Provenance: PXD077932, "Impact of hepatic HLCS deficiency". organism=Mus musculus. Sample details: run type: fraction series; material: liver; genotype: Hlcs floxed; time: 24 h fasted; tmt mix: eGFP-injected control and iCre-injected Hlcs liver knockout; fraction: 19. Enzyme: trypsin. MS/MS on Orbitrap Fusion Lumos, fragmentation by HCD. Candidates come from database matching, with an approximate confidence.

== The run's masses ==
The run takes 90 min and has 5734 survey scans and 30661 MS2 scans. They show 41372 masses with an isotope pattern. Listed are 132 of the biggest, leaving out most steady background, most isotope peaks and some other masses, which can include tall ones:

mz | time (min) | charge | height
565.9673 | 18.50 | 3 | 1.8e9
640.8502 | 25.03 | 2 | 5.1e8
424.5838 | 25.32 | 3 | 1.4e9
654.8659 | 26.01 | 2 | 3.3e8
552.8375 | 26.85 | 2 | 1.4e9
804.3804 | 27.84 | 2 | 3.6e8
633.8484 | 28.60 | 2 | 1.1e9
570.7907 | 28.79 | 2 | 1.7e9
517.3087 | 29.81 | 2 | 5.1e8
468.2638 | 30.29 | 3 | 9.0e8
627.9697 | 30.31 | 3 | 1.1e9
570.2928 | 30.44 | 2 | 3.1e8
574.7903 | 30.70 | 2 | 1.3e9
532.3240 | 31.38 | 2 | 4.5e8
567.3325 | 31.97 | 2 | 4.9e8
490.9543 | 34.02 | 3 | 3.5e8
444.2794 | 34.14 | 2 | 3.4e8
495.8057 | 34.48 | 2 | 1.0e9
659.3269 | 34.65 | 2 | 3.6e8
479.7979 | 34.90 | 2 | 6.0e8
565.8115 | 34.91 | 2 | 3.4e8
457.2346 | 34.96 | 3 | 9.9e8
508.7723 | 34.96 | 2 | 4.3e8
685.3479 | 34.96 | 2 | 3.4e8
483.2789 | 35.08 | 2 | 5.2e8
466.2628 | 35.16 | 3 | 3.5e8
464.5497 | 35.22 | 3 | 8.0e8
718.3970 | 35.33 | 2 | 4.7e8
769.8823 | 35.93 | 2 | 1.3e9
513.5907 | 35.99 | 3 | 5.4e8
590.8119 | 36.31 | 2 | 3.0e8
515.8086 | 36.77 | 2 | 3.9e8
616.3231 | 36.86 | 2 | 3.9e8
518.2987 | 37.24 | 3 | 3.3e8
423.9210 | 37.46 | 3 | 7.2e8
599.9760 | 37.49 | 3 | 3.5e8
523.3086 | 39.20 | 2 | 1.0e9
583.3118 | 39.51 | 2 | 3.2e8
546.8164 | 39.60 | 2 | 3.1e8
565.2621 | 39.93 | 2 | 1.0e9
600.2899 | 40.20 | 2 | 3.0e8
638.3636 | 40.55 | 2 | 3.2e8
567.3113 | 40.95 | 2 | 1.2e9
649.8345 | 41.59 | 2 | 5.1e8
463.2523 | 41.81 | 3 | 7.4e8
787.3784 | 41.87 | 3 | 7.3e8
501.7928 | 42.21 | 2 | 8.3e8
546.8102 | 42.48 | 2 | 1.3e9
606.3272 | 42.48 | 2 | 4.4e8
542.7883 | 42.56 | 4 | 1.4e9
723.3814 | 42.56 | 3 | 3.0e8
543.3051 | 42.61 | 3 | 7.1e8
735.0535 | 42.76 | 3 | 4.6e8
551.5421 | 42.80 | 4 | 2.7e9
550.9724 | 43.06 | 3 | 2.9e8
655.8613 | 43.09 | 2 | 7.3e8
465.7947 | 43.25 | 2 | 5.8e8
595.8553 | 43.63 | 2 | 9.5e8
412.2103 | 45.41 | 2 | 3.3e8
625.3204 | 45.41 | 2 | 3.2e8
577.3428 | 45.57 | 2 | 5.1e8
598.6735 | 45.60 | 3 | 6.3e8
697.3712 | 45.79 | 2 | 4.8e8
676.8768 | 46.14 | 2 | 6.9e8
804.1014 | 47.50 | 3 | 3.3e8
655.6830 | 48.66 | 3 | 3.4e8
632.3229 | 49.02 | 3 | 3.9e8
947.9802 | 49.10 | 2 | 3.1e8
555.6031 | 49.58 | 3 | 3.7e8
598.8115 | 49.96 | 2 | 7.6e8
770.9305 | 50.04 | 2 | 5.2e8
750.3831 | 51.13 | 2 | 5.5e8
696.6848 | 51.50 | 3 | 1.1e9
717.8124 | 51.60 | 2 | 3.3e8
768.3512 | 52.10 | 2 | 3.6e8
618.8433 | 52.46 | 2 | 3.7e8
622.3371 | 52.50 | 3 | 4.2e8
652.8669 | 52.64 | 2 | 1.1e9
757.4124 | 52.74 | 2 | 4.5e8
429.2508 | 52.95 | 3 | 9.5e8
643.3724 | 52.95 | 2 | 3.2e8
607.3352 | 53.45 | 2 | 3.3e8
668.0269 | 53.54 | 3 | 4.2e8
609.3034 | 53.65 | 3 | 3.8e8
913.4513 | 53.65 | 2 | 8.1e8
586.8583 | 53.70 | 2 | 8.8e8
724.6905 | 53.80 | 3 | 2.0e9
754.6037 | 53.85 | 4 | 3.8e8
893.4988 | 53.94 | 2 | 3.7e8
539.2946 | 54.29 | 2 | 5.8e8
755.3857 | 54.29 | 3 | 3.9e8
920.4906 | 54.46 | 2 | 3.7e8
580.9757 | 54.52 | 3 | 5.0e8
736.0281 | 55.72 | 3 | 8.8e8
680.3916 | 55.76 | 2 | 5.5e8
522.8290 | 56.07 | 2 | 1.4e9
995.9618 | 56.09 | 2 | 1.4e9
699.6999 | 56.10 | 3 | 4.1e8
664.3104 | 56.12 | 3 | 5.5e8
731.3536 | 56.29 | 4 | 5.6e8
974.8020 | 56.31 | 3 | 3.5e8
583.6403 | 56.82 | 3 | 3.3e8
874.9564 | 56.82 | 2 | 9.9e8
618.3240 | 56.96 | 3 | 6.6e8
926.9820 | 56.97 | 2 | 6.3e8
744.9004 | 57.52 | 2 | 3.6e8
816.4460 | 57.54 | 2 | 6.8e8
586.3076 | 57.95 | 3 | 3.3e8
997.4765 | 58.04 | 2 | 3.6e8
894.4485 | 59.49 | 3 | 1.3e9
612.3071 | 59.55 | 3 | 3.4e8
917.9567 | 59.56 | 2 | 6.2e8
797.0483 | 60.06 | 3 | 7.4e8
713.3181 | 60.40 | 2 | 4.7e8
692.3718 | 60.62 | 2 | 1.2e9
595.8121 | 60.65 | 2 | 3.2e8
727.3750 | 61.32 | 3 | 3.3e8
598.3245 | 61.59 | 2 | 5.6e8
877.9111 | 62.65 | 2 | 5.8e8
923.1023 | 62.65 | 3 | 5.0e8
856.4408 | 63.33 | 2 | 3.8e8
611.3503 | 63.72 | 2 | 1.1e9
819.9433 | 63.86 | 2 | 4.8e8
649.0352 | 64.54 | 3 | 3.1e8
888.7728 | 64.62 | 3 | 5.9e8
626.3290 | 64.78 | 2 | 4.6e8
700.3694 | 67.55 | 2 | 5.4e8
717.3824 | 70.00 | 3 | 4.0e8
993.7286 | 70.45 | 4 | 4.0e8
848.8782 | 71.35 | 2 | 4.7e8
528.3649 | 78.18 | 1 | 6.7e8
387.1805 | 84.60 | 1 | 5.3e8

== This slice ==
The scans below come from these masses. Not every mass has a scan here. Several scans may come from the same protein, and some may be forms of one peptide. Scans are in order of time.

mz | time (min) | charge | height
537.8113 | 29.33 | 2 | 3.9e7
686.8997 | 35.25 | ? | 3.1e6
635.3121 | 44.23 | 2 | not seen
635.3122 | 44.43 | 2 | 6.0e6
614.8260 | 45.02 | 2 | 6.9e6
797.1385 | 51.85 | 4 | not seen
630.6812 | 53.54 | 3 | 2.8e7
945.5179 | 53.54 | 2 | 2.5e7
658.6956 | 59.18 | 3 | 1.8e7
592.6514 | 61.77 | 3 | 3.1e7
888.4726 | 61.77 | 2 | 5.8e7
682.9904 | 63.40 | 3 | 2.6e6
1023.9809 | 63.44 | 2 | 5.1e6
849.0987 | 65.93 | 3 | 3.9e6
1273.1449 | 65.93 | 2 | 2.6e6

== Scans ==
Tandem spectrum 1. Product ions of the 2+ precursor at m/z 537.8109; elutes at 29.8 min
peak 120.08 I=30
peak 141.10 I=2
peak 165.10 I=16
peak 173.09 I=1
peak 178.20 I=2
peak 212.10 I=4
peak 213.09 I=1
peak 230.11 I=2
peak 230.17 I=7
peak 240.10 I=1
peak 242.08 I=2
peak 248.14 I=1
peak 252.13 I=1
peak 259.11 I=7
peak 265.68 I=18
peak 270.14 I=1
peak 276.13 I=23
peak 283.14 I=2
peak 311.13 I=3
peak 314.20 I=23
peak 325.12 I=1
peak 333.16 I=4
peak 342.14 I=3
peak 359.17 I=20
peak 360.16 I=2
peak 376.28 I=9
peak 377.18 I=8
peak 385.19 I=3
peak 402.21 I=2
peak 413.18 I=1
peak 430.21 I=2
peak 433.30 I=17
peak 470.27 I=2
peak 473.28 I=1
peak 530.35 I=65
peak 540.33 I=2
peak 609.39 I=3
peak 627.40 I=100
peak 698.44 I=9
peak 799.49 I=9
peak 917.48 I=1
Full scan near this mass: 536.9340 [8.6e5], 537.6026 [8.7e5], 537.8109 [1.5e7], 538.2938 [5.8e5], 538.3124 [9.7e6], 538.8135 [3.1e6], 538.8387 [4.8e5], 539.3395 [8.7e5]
Suggested sequence: FQTAPPGK(+229.16) (prob. 0.99)
Protein: Mitochondrial carnitine/acylcarnitine carrier protein (Slc25a20, Q9Z2Z6)
Peak assignments:
y1: 376.28
y2: 433.30
y3: 530.35
y4: 627.40
y4++: 314.20
y5: 698.44
y6: 799.49
b2: 276.13
b3: 377.18
y4-H2O: 609.39
b2-NH3: 259.11
b3-H2O: 359.17
b3-NH3: 360.16
b4-H2O: 430.21
a2: 248.14
int(TA): 173.09
int(QT-H2O): 212.10
int(QT): 230.11
int(PPG): 252.13
int(TAP): 270.14
Imm-F: 120.08
intact tag: 230.17

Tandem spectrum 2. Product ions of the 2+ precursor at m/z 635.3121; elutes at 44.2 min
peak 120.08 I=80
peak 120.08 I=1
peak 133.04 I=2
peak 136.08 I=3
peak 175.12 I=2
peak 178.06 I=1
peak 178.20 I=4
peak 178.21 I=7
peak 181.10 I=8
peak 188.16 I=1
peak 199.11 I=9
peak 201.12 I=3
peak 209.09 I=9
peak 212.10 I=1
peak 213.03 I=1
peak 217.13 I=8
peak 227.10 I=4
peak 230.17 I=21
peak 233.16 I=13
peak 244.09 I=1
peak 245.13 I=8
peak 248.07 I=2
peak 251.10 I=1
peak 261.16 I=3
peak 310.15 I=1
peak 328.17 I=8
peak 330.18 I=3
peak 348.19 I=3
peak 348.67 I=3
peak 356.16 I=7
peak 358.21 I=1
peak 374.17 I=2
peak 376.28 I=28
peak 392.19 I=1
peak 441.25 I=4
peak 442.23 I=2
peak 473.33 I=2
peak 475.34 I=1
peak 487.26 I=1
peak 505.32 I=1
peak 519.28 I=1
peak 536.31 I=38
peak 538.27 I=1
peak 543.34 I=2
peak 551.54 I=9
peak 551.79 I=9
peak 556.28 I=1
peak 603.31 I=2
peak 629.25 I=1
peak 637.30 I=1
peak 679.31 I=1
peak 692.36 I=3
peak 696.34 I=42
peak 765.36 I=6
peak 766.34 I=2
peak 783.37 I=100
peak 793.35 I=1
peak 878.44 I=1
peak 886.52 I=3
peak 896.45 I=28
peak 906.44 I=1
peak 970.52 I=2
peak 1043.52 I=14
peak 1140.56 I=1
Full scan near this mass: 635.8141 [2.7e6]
Suggested sequence: EPFLSC(+57.02)C(+57.02)K(+229.16) (prob. 0.99)
Protein: Complement C4-B (C4b, P01029) (or a close relative)
Peak assignments:
y1: 376.28
y2: 536.31
y3: 696.34
y4: 783.37
y4++: 392.19
y5: 896.45
y6: 1043.52
y7: 1140.56
b2: 227.10
b3: 374.17
b4: 487.26
y2-NH3: 519.28
y3-NH3: 679.31
y4-H2O: 765.36
y4-NH3: 766.34
y5-H2O: 878.44
b2-H2O: 209.09
b3-H2O: 356.16
b5-H2O: 556.28
a2: 199.11
int(LS): 201.12
int(PF-CO): 217.13
int(FL-CO): 233.16
int(PF): 245.13
int(SC(+57.02)): 248.07
int(FL): 261.16
int(FLS-H2O): 330.18
int(FLS): 348.19
int(PFL): 358.21
Imm-F: 120.08
Imm-C(cam): 133.04
intact tag: 230.17

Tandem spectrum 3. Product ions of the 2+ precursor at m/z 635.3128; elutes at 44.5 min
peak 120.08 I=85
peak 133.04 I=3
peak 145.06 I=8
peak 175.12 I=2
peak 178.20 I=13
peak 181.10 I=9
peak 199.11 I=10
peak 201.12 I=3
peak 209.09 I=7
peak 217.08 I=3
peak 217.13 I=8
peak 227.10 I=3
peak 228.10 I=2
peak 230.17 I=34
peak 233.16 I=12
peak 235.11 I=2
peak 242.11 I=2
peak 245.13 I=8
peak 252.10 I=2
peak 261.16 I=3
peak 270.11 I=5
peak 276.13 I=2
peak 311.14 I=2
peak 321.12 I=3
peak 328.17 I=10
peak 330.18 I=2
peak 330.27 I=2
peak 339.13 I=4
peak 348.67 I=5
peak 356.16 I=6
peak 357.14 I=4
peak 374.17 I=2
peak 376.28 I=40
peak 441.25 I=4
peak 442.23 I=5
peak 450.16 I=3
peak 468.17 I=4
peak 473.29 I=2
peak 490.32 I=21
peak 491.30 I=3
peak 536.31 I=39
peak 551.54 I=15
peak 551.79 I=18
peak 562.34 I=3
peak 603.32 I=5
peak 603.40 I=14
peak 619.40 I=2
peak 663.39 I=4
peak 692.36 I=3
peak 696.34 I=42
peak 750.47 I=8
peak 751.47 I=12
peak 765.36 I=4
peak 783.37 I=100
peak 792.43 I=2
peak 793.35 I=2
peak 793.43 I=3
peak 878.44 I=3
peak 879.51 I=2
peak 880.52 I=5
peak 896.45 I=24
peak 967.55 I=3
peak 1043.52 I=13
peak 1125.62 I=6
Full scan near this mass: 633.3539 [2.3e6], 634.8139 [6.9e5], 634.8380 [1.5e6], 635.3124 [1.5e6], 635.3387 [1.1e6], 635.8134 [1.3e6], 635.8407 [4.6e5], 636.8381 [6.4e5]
The same precursor as scan 2 and at about the same time. Shared peaks include scan 2's b2, b3, y1, y2, y3, y4, y5 and y6.
Suggested sequence: EPFLSC(+57.02)C(+57.02)K(+229.16) (prob. 0.99)
Protein: Complement C4-B (C4b, P01029) (or a close relative)
Peak assignments:
y1: 376.28
y2: 536.31
y3: 696.34
y4: 783.37
y5: 896.45
y6: 1043.52
b2: 227.10
b3: 374.17
y4-H2O: 765.36
y5-H2O: 878.44
b2-H2O: 209.09
b3-H2O: 356.16
a2: 199.11
int(LS): 201.12
int(PF-CO): 217.13
int(FL-CO): 233.16
int(PF): 245.13
int(FL): 261.16
Imm-F: 120.08
Imm-C(cam): 133.04
intact tag: 230.17

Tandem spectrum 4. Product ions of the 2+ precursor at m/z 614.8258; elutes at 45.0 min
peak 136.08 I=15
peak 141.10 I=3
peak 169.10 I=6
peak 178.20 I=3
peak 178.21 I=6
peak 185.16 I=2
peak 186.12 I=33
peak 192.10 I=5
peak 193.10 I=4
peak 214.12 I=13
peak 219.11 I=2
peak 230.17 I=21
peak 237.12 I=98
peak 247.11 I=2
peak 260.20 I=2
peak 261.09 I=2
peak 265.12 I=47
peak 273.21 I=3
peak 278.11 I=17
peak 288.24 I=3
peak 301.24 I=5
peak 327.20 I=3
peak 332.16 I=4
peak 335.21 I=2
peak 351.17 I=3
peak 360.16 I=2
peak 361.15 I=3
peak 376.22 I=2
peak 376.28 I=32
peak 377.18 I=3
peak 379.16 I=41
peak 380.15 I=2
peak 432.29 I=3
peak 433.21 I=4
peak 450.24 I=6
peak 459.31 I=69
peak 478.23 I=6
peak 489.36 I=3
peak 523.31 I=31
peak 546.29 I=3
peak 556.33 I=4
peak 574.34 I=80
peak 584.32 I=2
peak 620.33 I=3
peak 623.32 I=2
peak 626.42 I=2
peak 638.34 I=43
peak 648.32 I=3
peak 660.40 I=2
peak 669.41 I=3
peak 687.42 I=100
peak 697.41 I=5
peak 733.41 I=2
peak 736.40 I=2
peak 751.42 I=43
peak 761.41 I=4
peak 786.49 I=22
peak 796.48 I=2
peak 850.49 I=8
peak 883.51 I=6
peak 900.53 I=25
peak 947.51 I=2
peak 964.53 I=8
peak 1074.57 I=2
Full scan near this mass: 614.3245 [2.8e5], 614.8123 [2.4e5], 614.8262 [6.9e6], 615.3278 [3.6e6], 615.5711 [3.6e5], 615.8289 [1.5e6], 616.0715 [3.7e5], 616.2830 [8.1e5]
Suggested sequence: TYNVLDM(+15.99)K(+229.16) (prob. 0.99)
Protein: Complement C4-B (C4b, P01029) (or a close relative)
Peak assignments:
y1: 376.28
y2: 523.31
y3: 638.34
y4: 751.42
y4++: 376.22
y5: 850.49
y6: 964.53
b2: 265.12
b3: 379.16
b4: 478.23
y2-CH4SO: 459.31
y3-CH4SO: 574.34
y3-H2O: 620.33
y4-CH4SO: 687.42
y4-H2O: 733.41
y5-CH4SO: 786.49
y6-CH4SO: 900.53
y6-NH3: 947.51
b2-H2O: 247.11
b3-H2O: 361.15
a2: 237.12
a3: 351.17
a4: 450.24
int(NV-CO): 186.12
int(NV): 214.12
int(YN): 278.11
int(NVL): 327.20
int(YNV): 377.18
Imm-Y: 136.08
intact tag: 230.17

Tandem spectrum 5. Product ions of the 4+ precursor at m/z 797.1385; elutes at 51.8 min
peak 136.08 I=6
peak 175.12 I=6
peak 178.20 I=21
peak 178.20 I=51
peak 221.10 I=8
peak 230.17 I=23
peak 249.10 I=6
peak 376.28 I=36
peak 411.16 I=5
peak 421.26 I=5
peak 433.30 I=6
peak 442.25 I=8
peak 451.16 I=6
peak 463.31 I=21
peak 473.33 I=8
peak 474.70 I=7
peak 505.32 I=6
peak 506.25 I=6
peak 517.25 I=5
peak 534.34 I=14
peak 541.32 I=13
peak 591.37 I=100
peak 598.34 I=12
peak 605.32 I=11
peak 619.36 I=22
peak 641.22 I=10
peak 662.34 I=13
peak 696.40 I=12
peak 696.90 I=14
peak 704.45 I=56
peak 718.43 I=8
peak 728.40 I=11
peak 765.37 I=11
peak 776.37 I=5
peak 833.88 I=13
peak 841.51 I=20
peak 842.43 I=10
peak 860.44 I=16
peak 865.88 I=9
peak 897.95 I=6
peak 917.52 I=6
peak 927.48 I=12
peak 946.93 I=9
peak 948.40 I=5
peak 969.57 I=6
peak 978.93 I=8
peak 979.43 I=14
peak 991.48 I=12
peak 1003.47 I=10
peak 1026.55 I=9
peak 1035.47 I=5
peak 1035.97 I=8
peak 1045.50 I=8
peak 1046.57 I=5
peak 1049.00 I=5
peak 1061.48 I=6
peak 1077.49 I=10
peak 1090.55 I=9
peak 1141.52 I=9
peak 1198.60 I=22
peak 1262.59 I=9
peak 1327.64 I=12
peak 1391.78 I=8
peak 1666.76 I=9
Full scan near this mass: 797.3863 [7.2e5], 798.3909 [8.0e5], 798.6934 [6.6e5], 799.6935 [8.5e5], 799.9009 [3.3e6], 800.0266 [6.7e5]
Suggested sequence: (+229.16)-M(+15.99)EVGPTMVGDEHSDPELM(+15.99)QHLGASK(+229.16) (prob. 0.99)
Protein: GTP cyclohydrolase 1 feedback regulatory protein (Gchfr, P99025)
Peak assignments:
y1: 376.28
y2: 463.31
y3: 534.34
y4: 591.37
y5: 704.45
y6: 841.51
y6++: 421.26
y7: 969.57
y11++: 728.40
y14++: 897.95
b2: 506.25
b3: 605.32
b4: 662.34
b6: 860.44
b7: 991.48
b8: 1090.55
b10: 1262.59
b14++: 865.88
b16++: 978.93
b17++: 1035.47
y11-CH4SO: 1391.78
y11-CH4SO++: 696.40
b2-CH4SO: 442.25
b3-CH4SO: 541.32
b4-CH4SO: 598.34
b6-H2O: 842.43
b7-CH4SO: 927.48
b8-CH4SO: 1026.55
b10-CH4SO: 1198.60
b11-CH4SO: 1327.64
b14-CH4SO: 1666.76
intact tag: 230.17
y11-CH4SO++ isotope: 696.90
b16++ isotope: 979.43
b17++ isotope: 1035.97

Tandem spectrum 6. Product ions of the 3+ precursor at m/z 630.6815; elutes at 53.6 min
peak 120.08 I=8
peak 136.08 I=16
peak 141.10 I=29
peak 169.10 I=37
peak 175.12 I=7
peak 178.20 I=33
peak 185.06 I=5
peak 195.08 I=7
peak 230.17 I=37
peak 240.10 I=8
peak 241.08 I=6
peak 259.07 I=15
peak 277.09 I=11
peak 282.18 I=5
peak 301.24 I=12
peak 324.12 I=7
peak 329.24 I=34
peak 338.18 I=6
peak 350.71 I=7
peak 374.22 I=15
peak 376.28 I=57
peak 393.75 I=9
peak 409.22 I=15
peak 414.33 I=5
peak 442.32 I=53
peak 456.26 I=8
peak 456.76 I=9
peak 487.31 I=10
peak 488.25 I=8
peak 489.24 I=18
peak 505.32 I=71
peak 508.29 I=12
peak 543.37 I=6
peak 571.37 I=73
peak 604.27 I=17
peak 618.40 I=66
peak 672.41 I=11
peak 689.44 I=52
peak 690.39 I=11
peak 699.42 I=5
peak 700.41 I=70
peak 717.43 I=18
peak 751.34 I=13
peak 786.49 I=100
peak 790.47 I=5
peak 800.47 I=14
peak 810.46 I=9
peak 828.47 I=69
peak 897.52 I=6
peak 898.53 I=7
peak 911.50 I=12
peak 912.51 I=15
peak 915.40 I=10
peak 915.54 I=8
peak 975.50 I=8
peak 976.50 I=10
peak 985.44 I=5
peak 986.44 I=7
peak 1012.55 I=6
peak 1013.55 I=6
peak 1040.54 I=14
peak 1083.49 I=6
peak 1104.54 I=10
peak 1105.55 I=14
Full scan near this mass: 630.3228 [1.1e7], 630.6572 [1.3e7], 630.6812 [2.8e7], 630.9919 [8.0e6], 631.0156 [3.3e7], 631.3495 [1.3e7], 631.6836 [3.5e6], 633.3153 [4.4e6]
Suggested sequence: (+229.16)-VIEEQM(+15.99)EPALEK(+229.16) (prob. 0.99)
Protein: Leucine-rich PPR motif-containing protein, mitochondrial (Lrpprc, Q6PB66)
Peak assignments:
y1: 376.28
y2: 505.32
y3: 618.40
y4: 689.44
y5: 786.49
y5++: 393.75
y6: 915.54
b1: 329.24
b2: 442.32
b3: 571.37
b4: 700.41
b5: 828.47
b6: 975.50
b7: 1104.54
y2-H2O: 487.31
y4-NH3: 672.41
y6-H2O: 897.52
b5-H2O: 810.46
b6-CH4SO: 911.50
b7-CH4SO: 1040.54
a1: 301.24
a2: 414.33
a3: 543.37
a5: 800.47
int(PA-CO): 141.10
int(PA): 169.10
int(M(+15.99)E-H2O): 259.07
int(M(+15.99)E): 277.09
int(PAL): 282.18
intact tag: 230.17
y6-H2O isotope: 898.53
b6 isotope: 976.50

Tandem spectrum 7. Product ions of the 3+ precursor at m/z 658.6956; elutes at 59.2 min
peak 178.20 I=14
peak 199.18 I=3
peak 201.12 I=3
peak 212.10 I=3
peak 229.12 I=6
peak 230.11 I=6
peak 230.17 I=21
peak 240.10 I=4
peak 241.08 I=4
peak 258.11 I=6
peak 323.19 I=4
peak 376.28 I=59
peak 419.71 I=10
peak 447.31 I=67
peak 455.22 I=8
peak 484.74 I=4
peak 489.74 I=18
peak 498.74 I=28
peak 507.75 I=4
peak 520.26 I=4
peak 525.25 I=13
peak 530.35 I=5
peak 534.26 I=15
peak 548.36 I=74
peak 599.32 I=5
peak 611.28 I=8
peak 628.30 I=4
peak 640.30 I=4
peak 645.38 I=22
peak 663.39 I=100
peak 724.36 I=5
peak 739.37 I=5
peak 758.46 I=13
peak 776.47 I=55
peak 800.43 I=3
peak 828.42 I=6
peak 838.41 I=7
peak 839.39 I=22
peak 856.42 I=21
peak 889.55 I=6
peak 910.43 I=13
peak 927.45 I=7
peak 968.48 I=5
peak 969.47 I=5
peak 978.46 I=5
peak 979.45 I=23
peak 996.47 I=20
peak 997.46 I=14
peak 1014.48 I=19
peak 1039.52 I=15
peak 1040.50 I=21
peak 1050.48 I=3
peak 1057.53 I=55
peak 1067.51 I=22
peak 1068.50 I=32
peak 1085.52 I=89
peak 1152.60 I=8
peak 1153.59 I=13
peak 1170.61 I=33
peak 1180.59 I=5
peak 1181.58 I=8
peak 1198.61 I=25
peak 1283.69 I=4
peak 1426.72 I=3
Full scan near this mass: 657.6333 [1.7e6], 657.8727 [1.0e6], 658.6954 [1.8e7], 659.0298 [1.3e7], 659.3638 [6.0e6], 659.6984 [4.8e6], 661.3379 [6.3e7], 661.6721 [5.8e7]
Suggested sequence: QEVDRLDASAILDTAK(+229.16) (prob. 0.99)
Protein: Leucine-rich PPR motif-containing protein, mitochondrial (Lrpprc, Q6PB66)
Peak assignments:
y1: 376.28
y2: 447.31
y3: 548.36
y4: 663.39
y5: 776.47
y6: 889.55
b2: 258.11
b5: 628.30
b7: 856.42
b8: 927.45
b9: 1014.48
b9++: 507.75
b10: 1085.52
b11: 1198.61
b13: 1426.72
y3-H2O: 530.35
y4-H2O: 645.38
y4-H2O++: 323.19
y5-H2O: 758.46
b2-H2O: 240.10
b2-NH3: 241.08
b5-NH3: 611.28
b6-NH3: 724.36
b7-H2O: 838.41
b7-NH3: 839.39
b7-H2O++: 419.71
b8-NH3: 910.43
b8-H2O++: 455.22
b9-H2O: 996.47
b9-NH3: 997.46
b9-H2O++: 498.74
b10-H2O: 1067.51
b10-NH3: 1068.50
b10-H2O++: 534.26
b11-H2O: 1180.59
b11-NH3: 1181.58
a2: 230.11
a7: 828.42
a10: 1057.53
a11: 1170.61
int(EV-CO): 201.12
int(EV): 229.12
intact tag: 230.17

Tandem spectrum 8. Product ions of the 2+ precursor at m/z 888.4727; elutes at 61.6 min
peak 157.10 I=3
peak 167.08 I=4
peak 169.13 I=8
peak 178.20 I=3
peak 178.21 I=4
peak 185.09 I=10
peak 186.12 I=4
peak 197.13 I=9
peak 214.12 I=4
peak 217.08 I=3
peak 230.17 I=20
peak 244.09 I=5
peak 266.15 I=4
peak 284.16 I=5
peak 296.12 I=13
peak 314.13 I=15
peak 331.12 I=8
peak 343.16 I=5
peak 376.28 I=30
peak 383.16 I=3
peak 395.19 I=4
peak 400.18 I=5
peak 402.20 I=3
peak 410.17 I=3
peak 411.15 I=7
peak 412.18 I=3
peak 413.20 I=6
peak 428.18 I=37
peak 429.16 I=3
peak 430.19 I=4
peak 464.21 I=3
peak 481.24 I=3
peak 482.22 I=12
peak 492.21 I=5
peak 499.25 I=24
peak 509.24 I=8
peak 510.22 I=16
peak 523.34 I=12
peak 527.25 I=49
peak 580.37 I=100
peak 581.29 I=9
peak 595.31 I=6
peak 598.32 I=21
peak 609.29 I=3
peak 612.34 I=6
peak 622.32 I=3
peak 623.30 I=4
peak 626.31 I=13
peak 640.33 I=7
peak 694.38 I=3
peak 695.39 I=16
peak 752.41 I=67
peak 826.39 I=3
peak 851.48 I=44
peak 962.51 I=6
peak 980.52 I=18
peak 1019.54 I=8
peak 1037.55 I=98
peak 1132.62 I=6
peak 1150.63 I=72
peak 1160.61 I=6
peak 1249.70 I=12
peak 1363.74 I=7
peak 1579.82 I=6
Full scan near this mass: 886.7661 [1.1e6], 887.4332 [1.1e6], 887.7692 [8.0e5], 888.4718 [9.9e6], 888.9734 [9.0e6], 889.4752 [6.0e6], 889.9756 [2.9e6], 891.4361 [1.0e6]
Suggested sequence: VPSENVLGEVGDGFK(+229.16) (prob. 0.99)
Protein: Very long-chain specific acyl-CoA dehydrogenase, mitochondrial (Acadvl, P50544)
Peak assignments:
y1: 376.28
y2: 523.34
y3: 580.37
y4: 695.39
y5: 752.41
y6: 851.48
y7: 980.52
y8: 1037.55
y9: 1150.63
y10: 1249.70
y11: 1363.74
y13: 1579.82
b2: 197.13
b3: 284.16
b4: 413.20
b5: 527.25
b6: 626.31
y7-H2O: 962.51
y8-H2O: 1019.54
y9-H2O: 1132.62
b3-H2O: 266.15
b4-H2O: 395.19
b5-H2O: 509.24
b5-NH3: 510.22
b6-NH3: 609.29
a2: 169.13
a5: 499.25
a6: 598.32
int(VG): 157.10
int(PS-H2O): 167.08
int(PS): 185.09
int(NV-CO): 186.12
int(NV): 214.12
int(SE): 217.08
int(EN): 244.09
int(PSE-H2O): 296.12
int(PSE): 314.13
int(SEN): 331.12
int(ENV): 343.16
int(PSEN): 428.18
int(SENV): 430.19
int(PSENVL): 640.33
intact tag: 230.17

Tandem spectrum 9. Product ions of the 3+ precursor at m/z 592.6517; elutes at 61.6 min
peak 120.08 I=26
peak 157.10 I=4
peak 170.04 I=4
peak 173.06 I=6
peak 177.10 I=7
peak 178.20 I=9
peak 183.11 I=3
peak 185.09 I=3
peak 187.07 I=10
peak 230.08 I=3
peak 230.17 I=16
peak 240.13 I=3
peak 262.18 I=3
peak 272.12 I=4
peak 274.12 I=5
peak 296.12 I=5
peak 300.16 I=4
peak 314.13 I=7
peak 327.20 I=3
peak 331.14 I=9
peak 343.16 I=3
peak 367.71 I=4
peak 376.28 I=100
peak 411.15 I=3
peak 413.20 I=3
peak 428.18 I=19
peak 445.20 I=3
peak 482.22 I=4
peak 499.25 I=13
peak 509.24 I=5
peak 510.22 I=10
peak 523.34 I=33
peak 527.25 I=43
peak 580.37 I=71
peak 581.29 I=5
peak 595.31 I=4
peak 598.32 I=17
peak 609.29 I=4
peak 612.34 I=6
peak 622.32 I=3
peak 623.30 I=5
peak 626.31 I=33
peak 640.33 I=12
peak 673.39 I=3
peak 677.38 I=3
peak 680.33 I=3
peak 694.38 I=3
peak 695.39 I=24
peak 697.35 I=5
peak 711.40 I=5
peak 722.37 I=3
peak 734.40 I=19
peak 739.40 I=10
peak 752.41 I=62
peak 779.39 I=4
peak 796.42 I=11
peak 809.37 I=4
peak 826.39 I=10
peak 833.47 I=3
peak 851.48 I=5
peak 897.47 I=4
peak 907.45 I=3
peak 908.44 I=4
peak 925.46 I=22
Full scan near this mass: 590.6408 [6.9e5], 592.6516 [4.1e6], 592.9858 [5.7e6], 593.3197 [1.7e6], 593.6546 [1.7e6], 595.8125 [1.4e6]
The same neutral mass as scan 8, in a different charge state and at about the same time. The peaks in common include scan 8's b5, b6, y1, y2, y3, y4, y5 and y6.
Suggested sequence: VPSENVLGEVGDGFK(+229.16) (prob. 0.99)
Protein: Very long-chain specific acyl-CoA dehydrogenase, mitochondrial (Acadvl, P50544)
Peak assignments:
y1: 376.28
y2: 523.34
y2++: 262.18
y3: 580.37
y4: 695.39
y5: 752.41
y6: 851.48
b4: 413.20
b5: 527.25
b6: 626.31
b7: 739.40
b8: 796.42
b9: 925.46
y4-H2O: 677.38
y5-H2O: 734.40
y5-H2O++: 367.71
y6-H2O: 833.47
b5-H2O: 509.24
b5-NH3: 510.22
b6-NH3: 609.29
b7-NH3: 722.37
b8-NH3: 779.39
b9-H2O: 907.45
b9-NH3: 908.44
a5: 499.25
a6: 598.32
a7: 711.40
a9: 897.47
int(VG): 157.10
int(GD): 173.06
int(PS): 185.09
int(GE): 187.07
int(GDG): 230.08
int(VGD): 272.12
int(PSE-H2O): 296.12
int(LGE): 300.16
int(PSE): 314.13
int(NVL): 327.20
int(ENV): 343.16
int(PSEN): 428.18
int(PSENVL): 640.33
Imm-F: 120.08
intact tag: 230.17

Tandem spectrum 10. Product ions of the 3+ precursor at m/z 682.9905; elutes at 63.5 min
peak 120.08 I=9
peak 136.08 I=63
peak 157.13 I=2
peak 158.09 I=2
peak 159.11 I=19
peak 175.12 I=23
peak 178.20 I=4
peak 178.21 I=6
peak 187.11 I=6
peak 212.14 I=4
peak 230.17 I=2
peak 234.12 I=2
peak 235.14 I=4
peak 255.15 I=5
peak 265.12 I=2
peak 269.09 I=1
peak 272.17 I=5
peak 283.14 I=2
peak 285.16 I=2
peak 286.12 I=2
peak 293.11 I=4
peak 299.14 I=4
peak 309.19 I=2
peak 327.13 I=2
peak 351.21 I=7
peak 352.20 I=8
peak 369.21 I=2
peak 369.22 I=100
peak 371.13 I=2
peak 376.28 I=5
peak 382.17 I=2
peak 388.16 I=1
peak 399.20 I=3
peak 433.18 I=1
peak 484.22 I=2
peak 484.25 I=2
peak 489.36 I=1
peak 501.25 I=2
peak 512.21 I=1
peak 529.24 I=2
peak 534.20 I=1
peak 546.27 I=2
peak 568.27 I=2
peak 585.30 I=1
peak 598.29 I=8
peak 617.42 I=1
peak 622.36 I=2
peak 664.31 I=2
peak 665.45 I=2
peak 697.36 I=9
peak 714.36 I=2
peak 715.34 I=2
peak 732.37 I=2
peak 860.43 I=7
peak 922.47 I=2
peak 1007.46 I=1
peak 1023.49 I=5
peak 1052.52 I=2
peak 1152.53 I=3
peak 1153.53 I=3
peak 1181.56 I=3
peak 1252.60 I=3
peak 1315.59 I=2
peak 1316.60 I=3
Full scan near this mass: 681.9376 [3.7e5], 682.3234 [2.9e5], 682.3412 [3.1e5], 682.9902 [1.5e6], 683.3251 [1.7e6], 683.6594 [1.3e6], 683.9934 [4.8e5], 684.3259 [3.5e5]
Suggested sequence: SVLGNNFYEYYVNDPPR (prob. 0.99)
Protein: GTP cyclohydrolase 1 feedback regulatory protein (Gchfr, P99025)
Peak assignments:
y1: 175.12
y2: 272.17
y3: 369.22
y4: 484.25
y5: 598.29
y6: 697.36
y7: 860.43
y8: 1023.49
y9: 1152.53
y10: 1315.59
b2: 187.11
b6: 585.30
b7: 732.37
y1-NH3: 158.09
y2-NH3: 255.15
y3-H2O: 351.21
y3-NH3: 352.20
b6-NH3: 568.27
b7-H2O: 714.36
b7-NH3: 715.34
a2: 159.11
int(YE-CO): 265.12
int(LGN): 285.16
int(GNN): 286.12
int(YE): 293.11
int(YY-CO): 299.14
int(YY): 327.13
int(LGNN): 399.20
int(GNNF): 433.18
Imm-F: 120.08
Imm-Y: 136.08
y9 isotope: 1153.53

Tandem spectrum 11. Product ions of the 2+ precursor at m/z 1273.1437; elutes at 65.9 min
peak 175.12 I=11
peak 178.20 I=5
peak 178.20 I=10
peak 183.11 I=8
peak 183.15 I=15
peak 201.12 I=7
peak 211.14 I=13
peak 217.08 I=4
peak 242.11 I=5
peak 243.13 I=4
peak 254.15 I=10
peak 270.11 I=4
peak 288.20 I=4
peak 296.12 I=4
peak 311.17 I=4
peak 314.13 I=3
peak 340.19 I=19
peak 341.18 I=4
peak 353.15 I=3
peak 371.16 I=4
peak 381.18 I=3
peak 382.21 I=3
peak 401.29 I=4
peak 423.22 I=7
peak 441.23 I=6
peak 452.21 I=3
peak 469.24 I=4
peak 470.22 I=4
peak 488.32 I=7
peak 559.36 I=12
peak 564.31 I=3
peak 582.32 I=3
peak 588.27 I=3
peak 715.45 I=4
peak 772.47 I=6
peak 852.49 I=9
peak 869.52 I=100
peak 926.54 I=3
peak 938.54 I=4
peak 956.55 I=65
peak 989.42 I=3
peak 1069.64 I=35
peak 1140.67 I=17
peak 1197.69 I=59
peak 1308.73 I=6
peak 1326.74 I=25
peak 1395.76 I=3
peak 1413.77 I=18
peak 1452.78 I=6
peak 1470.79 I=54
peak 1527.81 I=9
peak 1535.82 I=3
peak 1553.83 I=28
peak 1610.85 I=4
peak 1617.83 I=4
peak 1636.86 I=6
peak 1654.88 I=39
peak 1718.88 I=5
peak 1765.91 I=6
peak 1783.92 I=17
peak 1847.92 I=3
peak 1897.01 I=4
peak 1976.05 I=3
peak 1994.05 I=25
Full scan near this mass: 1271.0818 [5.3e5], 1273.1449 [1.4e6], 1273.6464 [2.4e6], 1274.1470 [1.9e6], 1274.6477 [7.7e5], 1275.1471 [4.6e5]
Suggested sequence: VTASEPLETM(+15.99)GSEGALSPGGVASLLR (prob. 0.99)
Protein: Complement C4-B (C4b, P01029)
Peak assignments:
y1: 175.12
y2: 288.20
y3: 401.29
y4: 488.32
y5: 559.36
y7: 715.45
y8: 772.47
y9: 869.52
y10: 956.55
y11: 1069.64
y12: 1140.67
y13: 1197.69
y14: 1326.74
y15: 1413.77
y16: 1470.79
y17: 1617.83
y18: 1718.88
y19: 1847.92
b2: 201.12
y9-NH3: 852.49
y10-H2O: 938.54
y14-H2O: 1308.73
y15-H2O: 1395.76
y16-H2O: 1452.78
y17-CH4SO: 1553.83
y18-CH4SO: 1654.88
y19-CH4SO: 1783.92
y20-CH4SO: 1897.01
y21-CH4SO: 1994.05
b2-H2O: 183.11
b3-H2O: 254.15
b4-H2O: 341.18
b5-H2O: 470.22
int(PL-CO): 183.15
int(PL): 211.14
int(SE): 217.08
int(SPG): 242.11
int(LE): 243.13
int(SEP-H2O): 296.12
int(PGGV): 311.17
int(SEP): 314.13
int(EPL): 340.19
int(PGGVA): 382.21
int(PLET): 441.23
int(PGGVAS): 469.24
int(PLETM(+15.99)): 588.27

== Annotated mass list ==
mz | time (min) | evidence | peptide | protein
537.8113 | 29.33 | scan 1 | FQTAPPGK(+229.16) | Slc25a20
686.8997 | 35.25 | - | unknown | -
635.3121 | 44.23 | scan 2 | EPFLSC(+57.02)C(+57.02)K(+229.16) | C4b (or a close relative)
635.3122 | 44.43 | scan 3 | EPFLSC(+57.02)C(+57.02)K(+229.16) | C4b (or a close relative)
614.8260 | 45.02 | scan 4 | TYNVLDM(+15.99)K(+229.16) | C4b (or a close relative)
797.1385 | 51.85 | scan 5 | (+229.16)-M(+15.99)EVGPTMVGDEHSDPELM(+15.99)QHLGASK(+229.16) | Gchfr
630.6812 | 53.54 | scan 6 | (+229.16)-VIEEQM(+15.99)EPALEK(+229.16) | Lrpprc
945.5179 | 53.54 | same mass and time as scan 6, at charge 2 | (+229.16)-VIEEQM(+15.99)EPALEK(+229.16) | Lrpprc
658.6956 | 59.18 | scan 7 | QEVDRLDASAILDTAK(+229.16) | Lrpprc
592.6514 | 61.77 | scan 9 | VPSENVLGEVGDGFK(+229.16) | Acadvl
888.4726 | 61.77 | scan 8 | VPSENVLGEVGDGFK(+229.16) | Acadvl
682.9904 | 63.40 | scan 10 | SVLGNNFYEYYVNDPPR | Gchfr
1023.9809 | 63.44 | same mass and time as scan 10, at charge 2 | SVLGNNFYEYYVNDPPR | Gchfr
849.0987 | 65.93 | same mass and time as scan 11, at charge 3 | VTASEPLETM(+15.99)GSEGALSPGGVASLLR | C4b
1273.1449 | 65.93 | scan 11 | VTASEPLETM(+15.99)GSEGALSPGGVASLLR | C4b

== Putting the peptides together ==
- Scans 2, 3, 4 and 11: 3 peptides of Complement C4-B (C4b, P01029). These scans cover residues 728-735, 976-1001 and 1379-1386 of its 1738 residues. 2 of the peptides could also come from a close relative.
- Scans 5 and 10: 2 peptides of GTP cyclohydrolase 1 feedback regulatory protein (Gchfr, P99025). These scans cover residues 12-36 and 38-54 of its 84 residues.
- Scans 6 and 7: 2 peptides of Leucine-rich PPR motif-containing protein, mitochondrial (Lrpprc, Q6PB66). These scans cover residues 734-749 and 1223-1234 of its 1392 residues.